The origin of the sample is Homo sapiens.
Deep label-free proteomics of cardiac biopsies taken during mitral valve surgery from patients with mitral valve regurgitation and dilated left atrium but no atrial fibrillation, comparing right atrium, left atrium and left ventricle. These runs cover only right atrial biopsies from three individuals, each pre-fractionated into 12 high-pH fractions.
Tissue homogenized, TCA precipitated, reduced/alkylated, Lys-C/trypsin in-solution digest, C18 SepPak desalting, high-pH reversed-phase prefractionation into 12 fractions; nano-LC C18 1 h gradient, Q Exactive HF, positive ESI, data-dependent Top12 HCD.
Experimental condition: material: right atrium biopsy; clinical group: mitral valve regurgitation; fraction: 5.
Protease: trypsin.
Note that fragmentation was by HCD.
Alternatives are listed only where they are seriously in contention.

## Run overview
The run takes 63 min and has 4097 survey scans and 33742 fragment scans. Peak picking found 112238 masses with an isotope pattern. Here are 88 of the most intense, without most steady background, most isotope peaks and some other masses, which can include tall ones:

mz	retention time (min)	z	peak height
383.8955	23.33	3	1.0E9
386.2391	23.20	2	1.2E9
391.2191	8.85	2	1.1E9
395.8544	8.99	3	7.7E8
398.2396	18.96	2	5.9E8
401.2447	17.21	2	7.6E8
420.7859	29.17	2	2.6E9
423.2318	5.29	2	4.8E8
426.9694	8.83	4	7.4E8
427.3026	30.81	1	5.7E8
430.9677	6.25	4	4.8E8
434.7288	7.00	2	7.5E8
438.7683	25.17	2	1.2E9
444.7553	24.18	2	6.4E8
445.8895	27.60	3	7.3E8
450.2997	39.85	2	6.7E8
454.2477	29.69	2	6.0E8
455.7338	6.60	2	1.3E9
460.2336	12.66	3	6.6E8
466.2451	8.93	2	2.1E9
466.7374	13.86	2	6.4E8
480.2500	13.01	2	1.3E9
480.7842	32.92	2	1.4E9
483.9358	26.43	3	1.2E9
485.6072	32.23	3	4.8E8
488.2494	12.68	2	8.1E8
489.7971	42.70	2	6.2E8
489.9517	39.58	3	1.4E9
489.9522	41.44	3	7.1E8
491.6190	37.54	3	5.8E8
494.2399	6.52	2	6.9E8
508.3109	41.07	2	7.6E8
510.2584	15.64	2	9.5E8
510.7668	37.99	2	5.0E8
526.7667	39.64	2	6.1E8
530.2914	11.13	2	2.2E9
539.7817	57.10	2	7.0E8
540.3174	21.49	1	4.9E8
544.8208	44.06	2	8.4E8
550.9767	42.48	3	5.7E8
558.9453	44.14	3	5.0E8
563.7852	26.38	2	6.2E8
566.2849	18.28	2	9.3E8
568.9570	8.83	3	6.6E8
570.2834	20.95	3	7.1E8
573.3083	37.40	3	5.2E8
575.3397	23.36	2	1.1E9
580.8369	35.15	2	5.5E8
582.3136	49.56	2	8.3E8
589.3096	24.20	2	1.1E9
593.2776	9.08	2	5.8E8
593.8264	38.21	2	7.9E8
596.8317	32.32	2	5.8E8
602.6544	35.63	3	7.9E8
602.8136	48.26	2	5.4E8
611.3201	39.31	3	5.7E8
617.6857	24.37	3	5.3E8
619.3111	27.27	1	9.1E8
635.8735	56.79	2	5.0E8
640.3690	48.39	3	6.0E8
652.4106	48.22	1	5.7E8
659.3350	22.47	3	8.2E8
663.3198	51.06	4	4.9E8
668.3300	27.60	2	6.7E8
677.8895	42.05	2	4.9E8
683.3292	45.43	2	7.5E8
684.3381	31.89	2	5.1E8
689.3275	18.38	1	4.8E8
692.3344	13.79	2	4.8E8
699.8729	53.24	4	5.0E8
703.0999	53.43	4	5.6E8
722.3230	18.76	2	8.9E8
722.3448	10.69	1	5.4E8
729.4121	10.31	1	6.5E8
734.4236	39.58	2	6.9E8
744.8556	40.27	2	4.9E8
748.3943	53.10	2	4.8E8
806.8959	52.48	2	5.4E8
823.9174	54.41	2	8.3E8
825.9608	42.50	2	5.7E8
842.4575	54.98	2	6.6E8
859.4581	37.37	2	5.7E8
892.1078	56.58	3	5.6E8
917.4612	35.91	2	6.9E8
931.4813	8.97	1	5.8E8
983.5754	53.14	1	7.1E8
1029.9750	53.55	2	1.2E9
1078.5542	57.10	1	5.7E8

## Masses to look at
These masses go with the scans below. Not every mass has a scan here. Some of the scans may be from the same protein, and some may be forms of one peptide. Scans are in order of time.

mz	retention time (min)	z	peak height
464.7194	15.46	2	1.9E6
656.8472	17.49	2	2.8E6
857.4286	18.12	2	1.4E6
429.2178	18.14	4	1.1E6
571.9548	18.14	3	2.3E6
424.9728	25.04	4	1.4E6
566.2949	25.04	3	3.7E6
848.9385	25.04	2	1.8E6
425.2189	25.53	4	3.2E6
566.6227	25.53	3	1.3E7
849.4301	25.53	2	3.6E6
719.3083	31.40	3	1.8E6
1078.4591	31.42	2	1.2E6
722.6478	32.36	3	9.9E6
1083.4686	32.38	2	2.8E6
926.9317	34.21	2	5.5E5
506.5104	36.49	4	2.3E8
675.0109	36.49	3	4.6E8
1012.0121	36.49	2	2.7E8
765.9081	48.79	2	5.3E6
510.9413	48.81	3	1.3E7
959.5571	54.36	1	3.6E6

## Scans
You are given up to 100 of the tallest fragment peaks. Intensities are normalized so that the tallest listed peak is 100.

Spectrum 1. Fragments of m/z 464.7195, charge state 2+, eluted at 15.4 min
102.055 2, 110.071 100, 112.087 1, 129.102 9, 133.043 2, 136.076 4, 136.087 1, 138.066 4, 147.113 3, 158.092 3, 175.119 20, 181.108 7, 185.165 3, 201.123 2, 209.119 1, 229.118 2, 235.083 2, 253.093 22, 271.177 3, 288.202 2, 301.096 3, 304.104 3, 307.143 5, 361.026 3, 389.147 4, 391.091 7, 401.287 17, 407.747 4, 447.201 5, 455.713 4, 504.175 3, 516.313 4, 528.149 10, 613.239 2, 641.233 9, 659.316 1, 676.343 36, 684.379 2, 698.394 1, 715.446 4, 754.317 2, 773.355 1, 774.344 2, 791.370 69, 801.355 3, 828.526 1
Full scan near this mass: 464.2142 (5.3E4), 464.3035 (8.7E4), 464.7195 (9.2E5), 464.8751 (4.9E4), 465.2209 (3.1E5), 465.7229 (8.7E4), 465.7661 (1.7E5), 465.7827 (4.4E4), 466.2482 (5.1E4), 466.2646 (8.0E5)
Peak assignments:
175.119 → y1 +R
288.202 → y2 +L
401.287 → y3 +L
516.313 → y4 +D
676.343 → y5 +C[Carbamidomethyl]
791.370 → y6 +D
253.093 → b2 +HD
528.149 → b4 +C[Carbamidomethyl]D
641.233 → b5 +L
754.317 → b6 +L
158.092 → y1-NH3
271.177 → y2-NH3
659.316 → y5-NH3
773.355 → y6-H2O
774.344 → y6-NH3
235.083 → b2-H2O
613.239 → a5
455.713 → p-H2O^2+
201.123 → internal DL-CO
229.118 → internal DL
389.147 → internal C[Carbamidomethyl]DL
391.091 → internal DC[Carbamidomethyl]D
504.175 → internal DC[Carbamidomethyl]DL
110.071 → imm H
112.087 → imm R-NH3
133.043 → imm C(cam)
Assignment: HDC[Carbamidomethyl]DLLR, probability 99%
From: Myosin-6 (MYH6, P13533) (or a close relative)

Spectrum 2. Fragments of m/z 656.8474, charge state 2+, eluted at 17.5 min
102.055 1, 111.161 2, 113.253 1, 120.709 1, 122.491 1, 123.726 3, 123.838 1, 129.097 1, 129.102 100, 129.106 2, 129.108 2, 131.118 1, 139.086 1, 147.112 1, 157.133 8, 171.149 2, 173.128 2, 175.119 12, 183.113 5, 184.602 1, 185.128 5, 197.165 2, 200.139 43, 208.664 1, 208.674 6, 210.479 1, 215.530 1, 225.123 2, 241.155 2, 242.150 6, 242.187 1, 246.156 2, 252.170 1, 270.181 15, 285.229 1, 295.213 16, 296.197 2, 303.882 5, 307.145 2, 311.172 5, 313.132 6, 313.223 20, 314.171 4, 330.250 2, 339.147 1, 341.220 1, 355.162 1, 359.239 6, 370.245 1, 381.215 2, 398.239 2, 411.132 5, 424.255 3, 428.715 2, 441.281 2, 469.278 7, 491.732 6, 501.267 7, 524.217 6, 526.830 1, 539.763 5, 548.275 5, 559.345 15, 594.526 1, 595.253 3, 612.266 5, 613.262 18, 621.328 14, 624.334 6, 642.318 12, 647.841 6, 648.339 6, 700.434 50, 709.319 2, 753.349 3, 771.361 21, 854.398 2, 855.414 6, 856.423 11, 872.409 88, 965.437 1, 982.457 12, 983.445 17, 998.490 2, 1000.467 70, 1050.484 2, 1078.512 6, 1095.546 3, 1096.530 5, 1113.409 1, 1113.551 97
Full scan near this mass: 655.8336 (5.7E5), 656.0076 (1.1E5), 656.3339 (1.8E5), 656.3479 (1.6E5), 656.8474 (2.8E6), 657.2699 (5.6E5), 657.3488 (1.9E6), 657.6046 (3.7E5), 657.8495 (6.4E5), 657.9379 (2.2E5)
Peak assignments:
175.119 → y1 +R
246.156 → y2 +A
359.239 → y3 +L
642.318 → y6 +N[Ammonia-loss]GE
771.361 → y7 +E
872.409 → y8 +T
1000.467 → y9 +Q
1113.551 → y10 +L
621.328 → y11^2+ +K
200.139 → b2 +AK
313.223 → b3 +L
441.281 → b4 +Q
753.349 → y7-H2O
854.398 → y8-H2O
982.457 → y9-H2O
983.445 → y9-NH3
491.732 → y9-H2O^2+
1095.546 → y10-H2O
1096.530 → y10-NH3
548.275 → y10-H2O^2+
183.113 → b2-NH3
295.213 → b3-H2O
296.197 → b3-NH3
424.255 → b4-NH3
285.229 → a3
647.841 → p-H2O^2+
157.133 → internal LA-CO
185.128 → internal LA
242.150 → internal LQ
242.187 → internal KL
314.171 → internal ELA
370.245 → internal KLQ
102.055 → imm E
648.339 → p-H2O^2+ 13C
Assignment: AKLQTEN[Ammonia-loss]GELAR, probability 70%
From: Myosin-6 (MYH6, P13533), if the peptide is right

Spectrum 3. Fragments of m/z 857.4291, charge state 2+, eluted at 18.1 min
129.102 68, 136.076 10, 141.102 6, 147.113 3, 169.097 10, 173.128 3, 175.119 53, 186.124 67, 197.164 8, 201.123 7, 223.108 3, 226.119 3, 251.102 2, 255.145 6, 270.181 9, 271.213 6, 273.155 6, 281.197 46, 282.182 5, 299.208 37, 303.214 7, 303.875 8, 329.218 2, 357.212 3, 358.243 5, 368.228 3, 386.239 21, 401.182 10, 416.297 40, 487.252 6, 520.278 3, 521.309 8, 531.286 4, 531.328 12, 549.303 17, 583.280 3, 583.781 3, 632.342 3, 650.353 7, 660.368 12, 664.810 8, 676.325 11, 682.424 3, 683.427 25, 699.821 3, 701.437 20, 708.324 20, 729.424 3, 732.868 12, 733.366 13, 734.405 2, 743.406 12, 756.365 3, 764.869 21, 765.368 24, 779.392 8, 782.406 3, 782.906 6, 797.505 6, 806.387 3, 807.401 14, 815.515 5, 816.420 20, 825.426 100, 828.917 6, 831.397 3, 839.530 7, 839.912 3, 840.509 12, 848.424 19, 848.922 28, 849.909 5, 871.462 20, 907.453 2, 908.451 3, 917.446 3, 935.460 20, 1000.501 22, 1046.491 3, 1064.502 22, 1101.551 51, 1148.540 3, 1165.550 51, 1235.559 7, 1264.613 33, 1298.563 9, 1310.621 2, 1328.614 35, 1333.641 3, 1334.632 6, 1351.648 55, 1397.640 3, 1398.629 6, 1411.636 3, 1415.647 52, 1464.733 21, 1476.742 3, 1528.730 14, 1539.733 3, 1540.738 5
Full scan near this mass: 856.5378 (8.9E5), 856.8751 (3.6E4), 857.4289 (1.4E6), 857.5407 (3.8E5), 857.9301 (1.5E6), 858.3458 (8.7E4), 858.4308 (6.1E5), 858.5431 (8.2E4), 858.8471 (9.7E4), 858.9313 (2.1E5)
Peak assignments:
175.119 → y1 +R
303.214 → y2 +K
416.297 → y3 +L
531.328 → y4 +D
660.368 → y5 +E
807.401 → y6 +M[Oxidation]
935.460 → y7 +Q
1064.502 → y8 +Q[Deamidated]
1165.550 → y9 +T
583.280 → y9^2+
1328.614 → y10 +Y
664.810 → y10^2+
1415.647 → y11 +S
708.324 → y11^2+
1528.730 → y12 +L
764.869 → y12^2+
828.917 → y13^2+ +K
186.124 → b2 +GK
299.208 → b3 +L
386.239 → b4 +S
549.303 → b5 +Y
650.353 → b6 +T
779.392 → b7 +Q[Deamidated]
907.453 → b8 +Q
1298.563 → b11 +M[Oxidation]ED
1411.636 → b12 +L
1539.733 → b13 +K
743.406 → y6-CH4SO
871.462 → y7-CH4SO
917.446 → y7-H2O
1000.501 → y8-CH4SO
1046.491 → y8-H2O
1101.551 → y9-CH4SO
1264.613 → y10-CH4SO
1351.648 → y11-CH4SO
1397.640 → y11-H2O
1398.629 → y11-NH3
676.325 → y11-CH4SO^2+
1464.733 → y12-CH4SO
732.868 → y12-CH4SO^2+
169.097 → b2-NH3
281.197 → b3-H2O
282.182 → b3-NH3
368.228 → b4-H2O
632.342 → b6-H2O
271.213 → a3
358.243 → a4
521.309 → a5
825.426 → p-CH4SO^2+
848.424 → p-H2O^2+
173.128 → internal LS-CO
201.123 → internal LS
223.108 → internal SY-CO
251.102 → internal SY
329.218 → internal KLS
357.212 → internal DLK
136.076 → imm Y
583.781 → y9^2+ 13C
733.366 → y12-CH4SO^2+ 13C
765.368 → y12^2+ 13C
848.922 → p-H2O^2+ 13C
1540.738 → b13 13C
Assignment: GKLSYTQ[Deamidated]QM[Oxidation]EDLKR, probability 99%
From: Myosin-6 (MYH6, P13533)

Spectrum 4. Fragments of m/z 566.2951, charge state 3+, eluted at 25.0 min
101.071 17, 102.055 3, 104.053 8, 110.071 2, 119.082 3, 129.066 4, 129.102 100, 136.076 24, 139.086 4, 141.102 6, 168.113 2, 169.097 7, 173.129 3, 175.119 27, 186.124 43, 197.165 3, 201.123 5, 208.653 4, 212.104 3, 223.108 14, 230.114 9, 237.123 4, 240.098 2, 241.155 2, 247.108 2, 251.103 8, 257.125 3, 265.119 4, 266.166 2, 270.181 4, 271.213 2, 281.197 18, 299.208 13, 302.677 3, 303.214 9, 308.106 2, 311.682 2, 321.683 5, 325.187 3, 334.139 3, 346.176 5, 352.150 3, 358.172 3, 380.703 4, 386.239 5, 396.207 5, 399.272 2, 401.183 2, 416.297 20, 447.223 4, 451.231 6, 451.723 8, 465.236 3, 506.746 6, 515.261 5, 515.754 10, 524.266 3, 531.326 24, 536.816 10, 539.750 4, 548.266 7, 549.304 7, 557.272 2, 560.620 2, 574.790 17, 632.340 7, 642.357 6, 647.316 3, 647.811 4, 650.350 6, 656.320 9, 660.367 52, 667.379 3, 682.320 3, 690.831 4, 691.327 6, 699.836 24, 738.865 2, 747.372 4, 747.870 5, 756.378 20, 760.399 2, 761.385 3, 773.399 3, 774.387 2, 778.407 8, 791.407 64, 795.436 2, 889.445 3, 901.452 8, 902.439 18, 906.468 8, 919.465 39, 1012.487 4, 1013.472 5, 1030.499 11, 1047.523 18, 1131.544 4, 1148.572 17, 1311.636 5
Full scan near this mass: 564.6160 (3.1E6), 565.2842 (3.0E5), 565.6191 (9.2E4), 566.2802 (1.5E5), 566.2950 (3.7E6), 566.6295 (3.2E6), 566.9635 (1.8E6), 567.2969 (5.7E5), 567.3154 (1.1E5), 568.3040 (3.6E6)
Relative to scan 3, this peptide measures about 16.98 Da lighter. Shared peaks include scan 3's b4, b5, b6, y1, y2, y3, y4 and y5. Moved by the same mass, divided by the ion's charge: that scan's y8 to 1047.523, y9 to 1148.572, y9^2+ to 574.790, y10 to 1311.636, y10^2+ to 656.320.
Peak assignments:
175.119 → y1 +R
303.214 → y2 +K
416.297 → y3 +L
208.653 → y3^2+
531.326 → y4 +D
266.166 → y4^2+
660.367 → y5 +E
791.407 → y6 +M
396.207 → y6^2+
919.465 → y7 +Q
1047.523 → y8 +Q
524.266 → y8^2+
1148.572 → y9 +T
574.790 → y9^2+
1311.636 → y10 +Y
656.320 → y10^2+
699.836 → y11^2+ +S
756.378 → y12^2+ +L
186.124 → b2 +GK
299.208 → b3 +L
386.239 → b4 +S
549.304 → b5 +Y
650.350 → b6 +T
778.407 → b7 +Q
906.468 → b8 +Q
399.272 → y3-NH3
642.357 → y5-H2O
321.683 → y5-H2O^2+
773.399 → y6-H2O
774.387 → y6-NH3
901.452 → y7-H2O
902.439 → y7-NH3
451.231 → y7-H2O^2+
451.723 → y7-NH3^2+
1030.499 → y8-NH3
515.261 → y8-H2O^2+
515.754 → y8-NH3^2+
1131.544 → y9-NH3
647.316 → y10-H2O^2+
647.811 → y10-NH3^2+
690.831 → y11-H2O^2+
691.327 → y11-NH3^2+
747.372 → y12-H2O^2+
747.870 → y12-NH3^2+
168.113 → b2-H2O
169.097 → b2-NH3
281.197 → b3-H2O
141.102 → b3-H2O^2+
632.340 → b6-H2O
760.399 → b7-H2O
761.385 → b7-NH3
380.703 → b7-H2O^2+
889.445 → b8-NH3
271.213 → a3
560.620 → p-NH3^3+
173.129 → internal LS-CO
201.123 → internal LS
212.104 → internal TQ-H2O
223.108 → internal SY-CO
230.114 → internal TQ
237.123 → internal YT-CO
247.108 → internal YT-H2O
251.103 → internal SY
257.125 → internal QQ
265.119 → internal YT
334.139 → internal SYT-H2O
352.150 → internal SYT
358.172 → internal TQQ
465.236 → internal LSYT
101.071 → imm Q
102.055 → imm E
104.053 → imm M
136.076 → imm Y
Assignment: GKLSYTQQMEDLKR, probability 99%
From: Myosin-6 (MYH6, P13533)

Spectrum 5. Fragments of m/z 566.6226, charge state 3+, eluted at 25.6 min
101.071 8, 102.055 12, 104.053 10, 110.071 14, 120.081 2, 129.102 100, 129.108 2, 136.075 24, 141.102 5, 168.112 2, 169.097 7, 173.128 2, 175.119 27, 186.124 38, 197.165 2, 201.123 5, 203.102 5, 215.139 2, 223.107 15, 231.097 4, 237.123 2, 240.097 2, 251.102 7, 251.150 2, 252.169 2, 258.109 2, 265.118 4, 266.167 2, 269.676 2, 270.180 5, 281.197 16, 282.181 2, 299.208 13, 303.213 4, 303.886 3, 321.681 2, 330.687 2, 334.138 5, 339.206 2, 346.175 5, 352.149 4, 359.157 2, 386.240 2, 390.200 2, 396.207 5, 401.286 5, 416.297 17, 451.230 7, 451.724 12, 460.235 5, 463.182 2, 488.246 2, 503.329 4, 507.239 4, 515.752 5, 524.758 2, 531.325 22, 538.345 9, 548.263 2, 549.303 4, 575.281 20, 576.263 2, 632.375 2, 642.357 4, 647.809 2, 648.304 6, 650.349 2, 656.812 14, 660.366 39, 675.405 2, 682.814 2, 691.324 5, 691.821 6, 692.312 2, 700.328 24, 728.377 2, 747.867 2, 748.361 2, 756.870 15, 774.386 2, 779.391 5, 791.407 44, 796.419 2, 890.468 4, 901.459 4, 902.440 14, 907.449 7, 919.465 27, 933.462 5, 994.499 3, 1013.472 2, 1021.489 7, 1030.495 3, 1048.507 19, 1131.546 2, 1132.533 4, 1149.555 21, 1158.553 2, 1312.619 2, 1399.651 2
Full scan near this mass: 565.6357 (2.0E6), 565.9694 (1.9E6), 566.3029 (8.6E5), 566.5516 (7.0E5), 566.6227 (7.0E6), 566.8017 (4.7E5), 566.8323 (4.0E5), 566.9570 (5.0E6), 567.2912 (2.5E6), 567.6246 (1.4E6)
Relative to scan 4, this peptide measures about 0.98 Da heavier. The peaks in common include scan 4's y2, y3, y4, y4^2+, y5, y6, y6^2+ and y7. Moved by the same mass, divided by the ion's charge: scan 4's b7 to 779.391, b8 to 907.449, y8 to 1048.507, y8^2+ to 524.758, y9 to 1149.555.
Peak assignments:
175.119 → y1 +R
303.213 → y2 +K
416.297 → y3 +L
531.325 → y4 +D
266.167 → y4^2+
660.366 → y5 +E
330.687 → y5^2+
791.407 → y6 +M
396.207 → y6^2+
919.465 → y7 +Q
460.235 → y7^2+
1048.507 → y8 +Q[Deamidated]
524.758 → y8^2+
1149.555 → y9 +T
575.281 → y9^2+
1312.619 → y10 +Y
656.812 → y10^2+
1399.651 → y11 +S
700.328 → y11^2+
756.870 → y12^2+ +L
186.124 → b2 +GK
299.208 → b3 +L
386.240 → b4 +S
549.303 → b5 +Y
650.349 → b6 +T
779.391 → b7 +Q[Deamidated]
390.200 → b7^2+
907.449 → b8 +Q
642.357 → y5-H2O
321.681 → y5-H2O^2+
774.386 → y6-NH3
901.459 → y7-H2O
902.440 → y7-NH3
451.230 → y7-H2O^2+
451.724 → y7-NH3^2+
1030.495 → y8-H2O
515.752 → y8-H2O^2+
1131.546 → y9-H2O
1132.533 → y9-NH3
647.809 → y10-H2O^2+
648.304 → y10-NH3^2+
691.324 → y11-H2O^2+
691.821 → y11-NH3^2+
747.867 → y12-H2O^2+
748.361 → y12-NH3^2+
168.112 → b2-H2O
169.097 → b2-NH3
281.197 → b3-H2O
282.181 → b3-NH3
141.102 → b3-H2O^2+
173.128 → internal LS-CO
201.123 → internal LS
203.102 → internal TQ[Deamidated]-CO
223.107 → internal SY-CO
231.097 → internal TQ[Deamidated]
237.123 → internal YT-CO
251.102 → internal SY
258.109 → internal Q[Deamidated]Q
265.118 → internal YT
334.138 → internal SYT-H2O
352.149 → internal SYT
359.157 → internal TQ[Deamidated]Q
101.071 → imm Q
102.055 → imm E
104.053 → imm M
136.075 → imm Y
Assignment: GKLSYTQ[Deamidated]QMEDLKR, probability 99%
From: Myosin-6 (MYH6, P13533)

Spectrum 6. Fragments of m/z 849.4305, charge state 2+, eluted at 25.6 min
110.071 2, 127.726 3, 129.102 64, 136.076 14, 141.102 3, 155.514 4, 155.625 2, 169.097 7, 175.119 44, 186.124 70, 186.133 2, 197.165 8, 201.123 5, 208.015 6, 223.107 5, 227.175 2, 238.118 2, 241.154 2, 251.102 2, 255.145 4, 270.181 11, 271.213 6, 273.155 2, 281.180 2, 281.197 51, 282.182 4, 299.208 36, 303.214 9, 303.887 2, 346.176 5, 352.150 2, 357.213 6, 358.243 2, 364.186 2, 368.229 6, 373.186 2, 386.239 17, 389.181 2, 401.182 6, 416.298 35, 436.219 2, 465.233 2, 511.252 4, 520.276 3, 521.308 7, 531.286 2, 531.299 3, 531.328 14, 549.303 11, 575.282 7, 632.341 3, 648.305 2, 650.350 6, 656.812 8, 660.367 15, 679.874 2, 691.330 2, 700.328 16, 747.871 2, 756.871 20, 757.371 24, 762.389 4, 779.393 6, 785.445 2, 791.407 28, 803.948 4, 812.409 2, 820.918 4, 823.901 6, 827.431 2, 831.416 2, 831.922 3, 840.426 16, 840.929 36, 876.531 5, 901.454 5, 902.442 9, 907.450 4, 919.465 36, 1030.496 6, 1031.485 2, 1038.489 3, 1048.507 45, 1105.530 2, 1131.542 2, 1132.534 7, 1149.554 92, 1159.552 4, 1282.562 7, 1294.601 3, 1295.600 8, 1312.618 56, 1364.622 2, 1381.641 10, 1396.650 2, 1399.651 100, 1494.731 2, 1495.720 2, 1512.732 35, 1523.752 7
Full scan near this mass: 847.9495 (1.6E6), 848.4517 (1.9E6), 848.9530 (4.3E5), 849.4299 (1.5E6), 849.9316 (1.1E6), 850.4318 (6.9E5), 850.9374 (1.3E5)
The same neutral mass as scan 5, at another charge and at about the same time. Recurring here: scan 5's y8, y9, y9^2+, y10, y10^2+, y11, y11^2+ and y12^2+.
Peak assignments:
175.119 → y1 +R
303.214 → y2 +K
416.298 → y3 +L
531.328 → y4 +D
660.367 → y5 +E
791.407 → y6 +M
919.465 → y7 +Q
1048.507 → y8 +Q[Deamidated]
1149.554 → y9 +T
575.282 → y9^2+
1312.618 → y10 +Y
656.812 → y10^2+
1399.651 → y11 +S
700.328 → y11^2+
1512.732 → y12 +L
756.871 → y12^2+
820.918 → y13^2+ +K
186.124 → b2 +GK
299.208 → b3 +L
386.239 → b4 +S
549.303 → b5 +Y
650.350 → b6 +T
779.393 → b7 +Q[Deamidated]
907.450 → b8 +Q
1038.489 → b9 +M
1282.562 → b11 +ED
1523.752 → b13 +LK
901.454 → y7-H2O
902.442 → y7-NH3
1030.496 → y8-H2O
1031.485 → y8-NH3
1131.542 → y9-H2O
1132.534 → y9-NH3
1294.601 → y10-H2O
1295.600 → y10-NH3
648.305 → y10-NH3^2+
1381.641 → y11-H2O
691.330 → y11-H2O^2+
1494.731 → y12-H2O
1495.720 → y12-NH3
747.871 → y12-H2O^2+
812.409 → y13-NH3^2+
169.097 → b2-NH3
281.197 → b3-H2O
282.182 → b3-NH3
368.229 → b4-H2O
632.341 → b6-H2O
271.213 → a3
358.243 → a4
521.308 → a5
840.426 → p-H2O^2+
201.123 → internal LS
223.107 → internal SY-CO
251.102 → internal SY
346.176 → internal LSY-H2O
352.150 → internal SYT
357.213 → internal DLK
364.186 → internal LSY
465.233 → internal LSYT
136.076 → imm Y
757.371 → y12^2+ 13C
Assignment: GKLSYTQ[Deamidated]QMEDLKR, probability 99%
From: Myosin-6 (MYH6, P13533)

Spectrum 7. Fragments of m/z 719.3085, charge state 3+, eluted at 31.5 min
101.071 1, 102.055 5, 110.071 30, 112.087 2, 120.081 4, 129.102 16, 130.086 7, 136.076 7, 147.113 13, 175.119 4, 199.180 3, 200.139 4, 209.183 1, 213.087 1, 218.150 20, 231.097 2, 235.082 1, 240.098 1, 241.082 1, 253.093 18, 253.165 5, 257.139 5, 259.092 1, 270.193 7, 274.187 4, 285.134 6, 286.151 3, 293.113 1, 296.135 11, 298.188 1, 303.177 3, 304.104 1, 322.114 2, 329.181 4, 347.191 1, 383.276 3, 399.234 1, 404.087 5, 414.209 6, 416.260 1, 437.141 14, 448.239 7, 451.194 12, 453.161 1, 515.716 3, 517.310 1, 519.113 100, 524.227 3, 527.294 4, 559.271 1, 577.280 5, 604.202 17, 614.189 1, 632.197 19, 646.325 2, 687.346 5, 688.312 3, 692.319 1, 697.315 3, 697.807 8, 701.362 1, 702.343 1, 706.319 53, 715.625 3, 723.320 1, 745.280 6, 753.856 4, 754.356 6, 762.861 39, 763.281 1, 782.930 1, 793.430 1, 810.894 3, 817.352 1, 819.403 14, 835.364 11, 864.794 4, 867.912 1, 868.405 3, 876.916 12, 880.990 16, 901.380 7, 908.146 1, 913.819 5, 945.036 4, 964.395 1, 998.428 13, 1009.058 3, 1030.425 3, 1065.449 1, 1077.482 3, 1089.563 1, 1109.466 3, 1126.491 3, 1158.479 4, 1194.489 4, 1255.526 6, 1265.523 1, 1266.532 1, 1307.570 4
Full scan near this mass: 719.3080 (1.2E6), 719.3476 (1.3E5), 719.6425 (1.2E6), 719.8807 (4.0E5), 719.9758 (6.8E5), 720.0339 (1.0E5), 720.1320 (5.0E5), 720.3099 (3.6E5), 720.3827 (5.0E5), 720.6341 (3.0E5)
Peak assignments:
147.113 → y1 +K
218.150 → y2 +A
347.191 → y3 +E
448.239 → y4 +T
577.280 → y5 +E
706.319 → y6 +E
835.364 → y7 +E
998.428 → y8 +Y
1126.491 → y9 +Q
1255.526 → y10 +E
762.861 → y12^2+ +LR
819.403 → y13^2+ +L
876.916 → y14^2+ +D
253.093 → b2 +HD
404.087 → b3 +C[Trioxidation]
519.113 → b4 +D
632.197 → b5 +L
745.280 → b6 +L
901.380 → b7 +R
451.194 → b7^2+
1030.425 → b8 +E
515.716 → b8^2+
1158.479 → b9 +Q
129.102 → y1-H2O
130.086 → y1-NH3
200.139 → y2-H2O
329.181 → y3-H2O
559.271 → y5-H2O
688.312 → y6-H2O
817.352 → y7-H2O
1109.466 → y9-NH3
697.315 → y11-H2O^2+
697.807 → y11-NH3^2+
753.856 → y12-H2O^2+
810.894 → y13-NH3^2+
867.912 → y14-H2O^2+
868.405 → y14-NH3^2+
235.082 → b2-H2O
614.189 → b5-H2O
604.202 → a5
213.087 → internal ET-H2O
231.097 → internal ET
241.082 → internal EE-H2O
259.092 → internal EE
270.193 → internal LR
286.151 → internal RE
293.113 → internal YE
383.276 → internal LLR
399.234 → internal LRE
414.209 → internal REQ
527.294 → internal LREQ
101.071 → imm Q
102.055 → imm E
110.071 → imm H
112.087 → imm R-NH3
136.076 → imm Y
754.356 → y12-H2O^2+ 13C
Assignment: HDC[Trioxidation]DLLREQYEEETEAK, probability 90%
From: Myosin-6 (MYH6, P13533) (or a close relative)

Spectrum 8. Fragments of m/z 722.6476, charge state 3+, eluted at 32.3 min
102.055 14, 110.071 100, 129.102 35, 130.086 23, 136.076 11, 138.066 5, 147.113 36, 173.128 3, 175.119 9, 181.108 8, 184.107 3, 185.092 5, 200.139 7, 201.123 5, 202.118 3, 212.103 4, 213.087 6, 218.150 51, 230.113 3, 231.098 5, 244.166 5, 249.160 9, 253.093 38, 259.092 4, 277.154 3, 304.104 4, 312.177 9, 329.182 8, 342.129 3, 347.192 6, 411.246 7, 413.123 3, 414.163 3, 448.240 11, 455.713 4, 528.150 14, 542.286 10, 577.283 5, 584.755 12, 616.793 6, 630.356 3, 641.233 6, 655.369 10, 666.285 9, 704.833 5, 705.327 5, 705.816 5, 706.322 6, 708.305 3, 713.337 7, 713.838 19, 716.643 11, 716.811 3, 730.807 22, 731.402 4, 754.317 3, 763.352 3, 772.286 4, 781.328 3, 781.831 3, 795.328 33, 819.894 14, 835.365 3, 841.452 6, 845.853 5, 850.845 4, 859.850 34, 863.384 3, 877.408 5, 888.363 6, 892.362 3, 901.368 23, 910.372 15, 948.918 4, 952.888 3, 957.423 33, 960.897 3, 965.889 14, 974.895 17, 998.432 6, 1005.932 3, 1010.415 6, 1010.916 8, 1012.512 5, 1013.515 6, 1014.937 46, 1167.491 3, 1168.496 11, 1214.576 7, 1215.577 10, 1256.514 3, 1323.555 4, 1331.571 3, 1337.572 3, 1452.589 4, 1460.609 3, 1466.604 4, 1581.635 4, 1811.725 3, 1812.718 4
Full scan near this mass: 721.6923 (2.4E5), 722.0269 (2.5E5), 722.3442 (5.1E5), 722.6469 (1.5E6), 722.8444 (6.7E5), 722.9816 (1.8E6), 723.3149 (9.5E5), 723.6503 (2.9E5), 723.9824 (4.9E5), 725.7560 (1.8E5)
Relative to scan 7, this peptide measures about 10.02 Da heavier. The peaks in common include scan 7's y1, y2, y3, y4, y5, y6, y7 and y8. Shifted by that mass: that scan's b9 to 1168.496.
Peak assignments:
147.113 → y1 +K
218.150 → y2 +A
347.192 → y3 +E
448.240 → y4 +T
577.283 → y5 +E
706.322 → y6 +E
835.365 → y7 +E
998.432 → y8 +Y
1256.514 → y10 +EQ[Deamidated]
763.352 → y12^2+ +LR
819.894 → y13^2+ +L
877.408 → y14^2+ +D
957.423 → y15^2+ +C[Carbamidomethyl]
1014.937 → y16^2+ +D
253.093 → b2 +HD
413.123 → b3 +C[Carbamidomethyl]
528.150 → b4 +D
641.233 → b5 +L
754.317 → b6 +L
455.713 → b7^2+ +R
1168.496 → b9 +EQ[Deamidated]
584.755 → b9^2+
1331.571 → b10 +Y
666.285 → b10^2+
1460.609 → b11 +E
730.807 → b11^2+
795.328 → b12^2+ +E
859.850 → b13^2+ +E
910.372 → b14^2+ +T
974.895 → b15^2+ +E
1010.415 → b16^2+ +A
129.102 → y1-H2O
130.086 → y1-NH3
200.139 → y2-H2O
201.123 → y2-NH3
329.182 → y3-H2O
948.918 → y15-NH3^2+
1005.932 → y16-H2O^2+
850.845 → b13-H2O^2+
901.368 → b14-H2O^2+
965.889 → b15-H2O^2+
716.643 → p-H2O^3+
213.087 → internal ET-H2O
231.098 → internal ET
259.092 → internal EQ[Deamidated]
102.055 → imm E
110.071 → imm H
136.076 → imm Y
1010.916 → b16^2+ 13C
Assignment: HDC[Carbamidomethyl]DLLREQ[Deamidated]YEEETEAK, probability 98%
From: Myosin-6 (MYH6, P13533) (or a close relative)

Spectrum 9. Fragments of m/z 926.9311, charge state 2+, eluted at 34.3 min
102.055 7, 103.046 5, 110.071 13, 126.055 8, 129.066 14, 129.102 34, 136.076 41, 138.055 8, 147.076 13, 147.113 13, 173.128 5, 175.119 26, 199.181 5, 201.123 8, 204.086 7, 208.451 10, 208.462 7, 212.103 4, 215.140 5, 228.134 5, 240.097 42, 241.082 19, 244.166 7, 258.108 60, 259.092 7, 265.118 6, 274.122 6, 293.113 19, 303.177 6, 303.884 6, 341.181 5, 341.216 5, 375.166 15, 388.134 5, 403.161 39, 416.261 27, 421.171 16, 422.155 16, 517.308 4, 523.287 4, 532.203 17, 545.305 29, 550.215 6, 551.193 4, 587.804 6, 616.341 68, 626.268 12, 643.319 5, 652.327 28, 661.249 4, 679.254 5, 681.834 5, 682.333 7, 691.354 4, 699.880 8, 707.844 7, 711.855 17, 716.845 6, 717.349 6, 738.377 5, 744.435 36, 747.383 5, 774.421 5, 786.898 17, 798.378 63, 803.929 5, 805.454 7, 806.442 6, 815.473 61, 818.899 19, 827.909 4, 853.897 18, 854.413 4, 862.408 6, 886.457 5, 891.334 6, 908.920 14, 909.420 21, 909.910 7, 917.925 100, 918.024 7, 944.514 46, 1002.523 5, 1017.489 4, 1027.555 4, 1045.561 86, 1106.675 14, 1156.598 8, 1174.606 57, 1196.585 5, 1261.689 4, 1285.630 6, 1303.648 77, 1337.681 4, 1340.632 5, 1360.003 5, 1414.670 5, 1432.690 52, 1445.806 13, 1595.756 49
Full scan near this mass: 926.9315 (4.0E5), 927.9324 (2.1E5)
Peak assignments:
175.119 → y1 +R
303.177 → y2 +Q
416.261 → y3 +L
545.305 → y4 +E
616.341 → y5 +A
744.435 → y6 +K
815.473 → y7 +A
944.514 → y8 +E
1045.561 → y9 +T
523.287 → y9^2+
1174.606 → y10 +E
587.804 → y10^2+
1303.648 → y11 +E
652.327 → y11^2+
1432.690 → y12 +E
716.845 → y12^2+
1595.756 → y13 +Y
798.378 → y13^2+
862.408 → y14^2+ +Q
258.108 → b2 +EQ
421.171 → b3 +Y
550.215 → b4 +E
679.254 → b5 +E
1027.555 → y9-H2O
1156.598 → y10-H2O
1285.630 → y11-H2O
643.319 → y11-H2O^2+
1414.670 → y12-H2O
707.844 → y12-H2O^2+
853.897 → y14-NH3^2+
240.097 → b2-H2O
241.082 → b2-NH3
403.161 → b3-H2O
532.203 → b4-H2O
661.249 → b5-H2O
891.334 → b7-H2O
102.055 → a1
917.925 → p-H2O^2+
259.092 → internal EE
265.118 → internal YE-CO
293.113 → internal YE
388.134 → internal EEE
422.155 → internal YEE
136.076 → imm Y
717.349 → y12^2+ 13C
Assignment: EQYEEETEAKAELQR, probability 99%
From: Myosin-6 (MYH6, P13533) (or a close relative)

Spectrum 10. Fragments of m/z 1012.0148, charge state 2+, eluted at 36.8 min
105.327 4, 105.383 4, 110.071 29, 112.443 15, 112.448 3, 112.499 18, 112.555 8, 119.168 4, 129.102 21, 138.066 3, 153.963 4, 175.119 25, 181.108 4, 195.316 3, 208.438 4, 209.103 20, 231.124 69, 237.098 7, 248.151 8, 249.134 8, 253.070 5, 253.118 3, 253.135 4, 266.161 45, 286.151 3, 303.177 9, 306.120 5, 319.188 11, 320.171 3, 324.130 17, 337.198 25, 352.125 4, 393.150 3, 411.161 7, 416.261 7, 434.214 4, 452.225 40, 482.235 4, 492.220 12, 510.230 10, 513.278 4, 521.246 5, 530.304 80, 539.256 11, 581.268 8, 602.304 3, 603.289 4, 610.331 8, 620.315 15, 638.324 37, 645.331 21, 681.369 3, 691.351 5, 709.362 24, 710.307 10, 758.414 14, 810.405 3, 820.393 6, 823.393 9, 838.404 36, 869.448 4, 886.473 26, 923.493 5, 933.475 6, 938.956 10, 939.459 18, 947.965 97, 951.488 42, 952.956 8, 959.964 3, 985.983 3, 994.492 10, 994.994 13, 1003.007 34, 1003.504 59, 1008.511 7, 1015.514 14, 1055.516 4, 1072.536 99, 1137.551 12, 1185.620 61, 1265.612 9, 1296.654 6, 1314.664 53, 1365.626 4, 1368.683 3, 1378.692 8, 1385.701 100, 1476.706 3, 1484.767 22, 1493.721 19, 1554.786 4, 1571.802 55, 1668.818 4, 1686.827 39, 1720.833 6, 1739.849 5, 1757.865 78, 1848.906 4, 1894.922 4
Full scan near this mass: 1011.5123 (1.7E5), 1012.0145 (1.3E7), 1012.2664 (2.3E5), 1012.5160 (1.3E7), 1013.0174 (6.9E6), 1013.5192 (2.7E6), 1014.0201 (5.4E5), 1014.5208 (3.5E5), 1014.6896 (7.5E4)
Peak assignments:
175.119 → y1 +R
303.177 → y2 +Q
416.261 → y3 +L
530.304 → y4 +N
645.331 → y5 +D
758.414 → y6 +I
886.473 → y7 +Q
1015.514 → y8 +E
1072.536 → y9 +G
1185.620 → y10 +L
1314.664 → y11 +E
1385.701 → y12 +A
1484.767 → y13 +V
1571.802 → y14 +S
1686.827 → y15 +D
1757.865 → y16 +A
1894.922 → y17 +H
947.965 → y17^2+
266.161 → b2 +KH
337.198 → b3 +A
452.225 → b4 +D
539.256 → b5 +S
638.324 → b6 +V
709.362 → b7 +A
838.404 → b8 +E
951.488 → b9 +L
1008.511 → b10 +G
1137.551 → b11 +E
1265.612 → b12 +Q
1378.692 → b13 +I
1493.721 → b14 +D
1720.833 → b16 +NL
1848.906 → b17 +Q
286.151 → y2-NH3
513.278 → y4-NH3
869.448 → y7-NH3
1055.516 → y9-NH3
1296.654 → y11-H2O
1368.683 → y12-NH3
1554.786 → y14-NH3
1668.818 → y15-H2O
1739.849 → y16-H2O
938.956 → y17-H2O^2+
939.459 → y17-NH3^2+
248.151 → b2-H2O
249.134 → b2-NH3
319.188 → b3-H2O
320.171 → b3-NH3
434.214 → b4-H2O
521.246 → b5-H2O
620.315 → b6-H2O
691.351 → b7-H2O
820.393 → b8-H2O
933.475 → b9-H2O
1476.706 → b14-NH3
610.331 → a6
681.369 → a7
810.405 → a8
923.493 → a9
1003.007 → p-H2O^2+
1003.504 → p-NH3^2+
181.108 → internal HA-CO
209.103 → internal HA
324.130 → internal HAD
411.161 → internal HADS
110.071 → imm H
Assignment: KHADSVAELGEQIDNLQR, probability 99%
From: Myosin-6 (MYH6, P13533) (or a close relative)

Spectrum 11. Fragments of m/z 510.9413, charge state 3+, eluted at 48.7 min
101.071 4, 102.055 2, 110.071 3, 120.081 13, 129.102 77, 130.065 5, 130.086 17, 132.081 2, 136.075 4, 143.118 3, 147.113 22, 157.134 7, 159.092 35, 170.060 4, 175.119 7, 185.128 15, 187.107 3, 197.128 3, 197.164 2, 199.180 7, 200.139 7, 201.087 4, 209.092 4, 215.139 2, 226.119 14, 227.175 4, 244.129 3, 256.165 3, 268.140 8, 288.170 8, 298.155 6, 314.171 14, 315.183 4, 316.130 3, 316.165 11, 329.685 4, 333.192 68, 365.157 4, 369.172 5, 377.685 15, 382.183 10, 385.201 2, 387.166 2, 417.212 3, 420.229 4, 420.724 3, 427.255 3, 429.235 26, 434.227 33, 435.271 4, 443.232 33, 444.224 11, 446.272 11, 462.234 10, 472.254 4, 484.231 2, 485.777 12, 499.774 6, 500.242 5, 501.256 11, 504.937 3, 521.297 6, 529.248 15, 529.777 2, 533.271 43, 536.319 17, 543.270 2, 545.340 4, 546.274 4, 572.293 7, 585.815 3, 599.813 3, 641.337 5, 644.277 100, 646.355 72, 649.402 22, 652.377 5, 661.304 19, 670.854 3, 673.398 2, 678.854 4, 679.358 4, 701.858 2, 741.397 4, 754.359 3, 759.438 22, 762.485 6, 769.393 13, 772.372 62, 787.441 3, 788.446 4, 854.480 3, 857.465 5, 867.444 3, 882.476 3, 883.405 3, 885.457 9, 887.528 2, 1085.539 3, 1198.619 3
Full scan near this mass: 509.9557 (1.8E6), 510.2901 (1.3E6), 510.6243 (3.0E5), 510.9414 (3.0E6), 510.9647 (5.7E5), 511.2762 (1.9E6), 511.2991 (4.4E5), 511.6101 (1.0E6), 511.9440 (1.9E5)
Peak assignments:
147.113 → y1 +K
333.192 → y2 +W
462.234 → y3 +E
533.271 → y4 +A
646.355 → y5 +L
759.438 → y6 +I
887.528 → y7 +K
268.140 → b2 +[Gln->pyro-Glu]-QR
382.183 → b3 +N
529.248 → b4 +F
644.277 → b5 +D
772.372 → b6 +K
885.457 → b7 +I
443.232 → b7^2+
499.774 → b8^2+ +L
1198.619 → b10 +AE
599.813 → b10^2+
129.102 → y1-H2O
130.086 → y1-NH3
315.183 → y2-H2O
316.165 → y2-NH3
444.224 → y3-H2O
365.157 → b3-NH3
754.359 → b6-H2O
377.685 → b6-H2O^2+
867.444 → b7-H2O
434.227 → b7-H2O^2+
501.256 → a4
857.465 → a7
504.937 → p-H2O^3+
157.134 → internal LA-CO
185.128 → internal LA
199.180 → internal IL-CO
201.087 → internal AE
227.175 → internal IL
244.129 → internal DK
314.171 → internal LAE
316.130 → internal EW
387.166 → internal AEW
427.255 → internal ILAE
101.071 → imm Q
102.055 → imm E
120.081 → imm F
159.092 → imm W
Assignment: [Gln->pyro-Glu]-QRNFDKILAEWK, probability 99%
From: Myosin-6 (MYH6, P13533) (or a close relative)

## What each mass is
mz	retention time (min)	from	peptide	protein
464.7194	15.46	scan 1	HDC[Carbamidomethyl]DLLR	MYH6 (or a close relative)
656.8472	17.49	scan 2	AKLQTEN[Ammonia-loss]GELAR (uncertain)	MYH6, if the peptide is right
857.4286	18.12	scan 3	GKLSYTQ[Deamidated]QM[Oxidation]EDLKR	MYH6
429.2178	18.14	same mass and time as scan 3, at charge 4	GKLSYTQ[Deamidated]QM[Oxidation]EDLKR	MYH6
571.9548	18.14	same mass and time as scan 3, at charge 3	GKLSYTQ[Deamidated]QM[Oxidation]EDLKR	MYH6
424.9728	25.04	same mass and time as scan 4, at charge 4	GKLSYTQQMEDLKR	MYH6
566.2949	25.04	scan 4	GKLSYTQQMEDLKR	MYH6
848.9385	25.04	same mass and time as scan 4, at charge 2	GKLSYTQQMEDLKR	MYH6
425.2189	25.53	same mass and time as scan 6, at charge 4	GKLSYTQ[Deamidated]QMEDLKR	MYH6
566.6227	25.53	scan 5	GKLSYTQ[Deamidated]QMEDLKR	MYH6
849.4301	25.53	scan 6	GKLSYTQ[Deamidated]QMEDLKR	MYH6
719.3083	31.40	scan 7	HDC[Trioxidation]DLLREQYEEETEAK	MYH6 (or a close relative)
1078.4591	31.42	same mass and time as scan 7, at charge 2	HDC[Trioxidation]DLLREQYEEETEAK	MYH6 (or a close relative)
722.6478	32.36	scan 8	HDC[Carbamidomethyl]DLLREQ[Deamidated]YEEETEAK	MYH6 (or a close relative)
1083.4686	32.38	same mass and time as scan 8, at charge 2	HDC[Carbamidomethyl]DLLREQ[Deamidated]YEEETEAK	MYH6 (or a close relative)
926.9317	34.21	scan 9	EQYEEETEAKAELQR	MYH6 (or a close relative)
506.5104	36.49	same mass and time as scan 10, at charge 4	KHADSVAELGEQIDNLQR	MYH6 (or a close relative)
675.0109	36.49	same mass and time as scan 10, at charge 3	KHADSVAELGEQIDNLQR	MYH6 (or a close relative)
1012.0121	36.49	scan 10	KHADSVAELGEQIDNLQR	MYH6 (or a close relative)
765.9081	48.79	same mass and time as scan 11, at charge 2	[Gln->pyro-Glu]-QRNFDKILAEWK	MYH6 (or a close relative)
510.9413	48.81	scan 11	[Gln->pyro-Glu]-QRNFDKILAEWK	MYH6 (or a close relative)
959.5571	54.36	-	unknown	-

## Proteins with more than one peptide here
- Scans 1, 3, 4, 5, 6, 7, 8, 9, 10 and 11: 6 peptides of Myosin-6 (MYH6, P13533). These scans cover residues 1197-1214, 1306-1319, 1340-1361 and 1448-1459 of its 1939 residues. 5 of the peptides could also come from a close relative. Scan 2 may belong here too.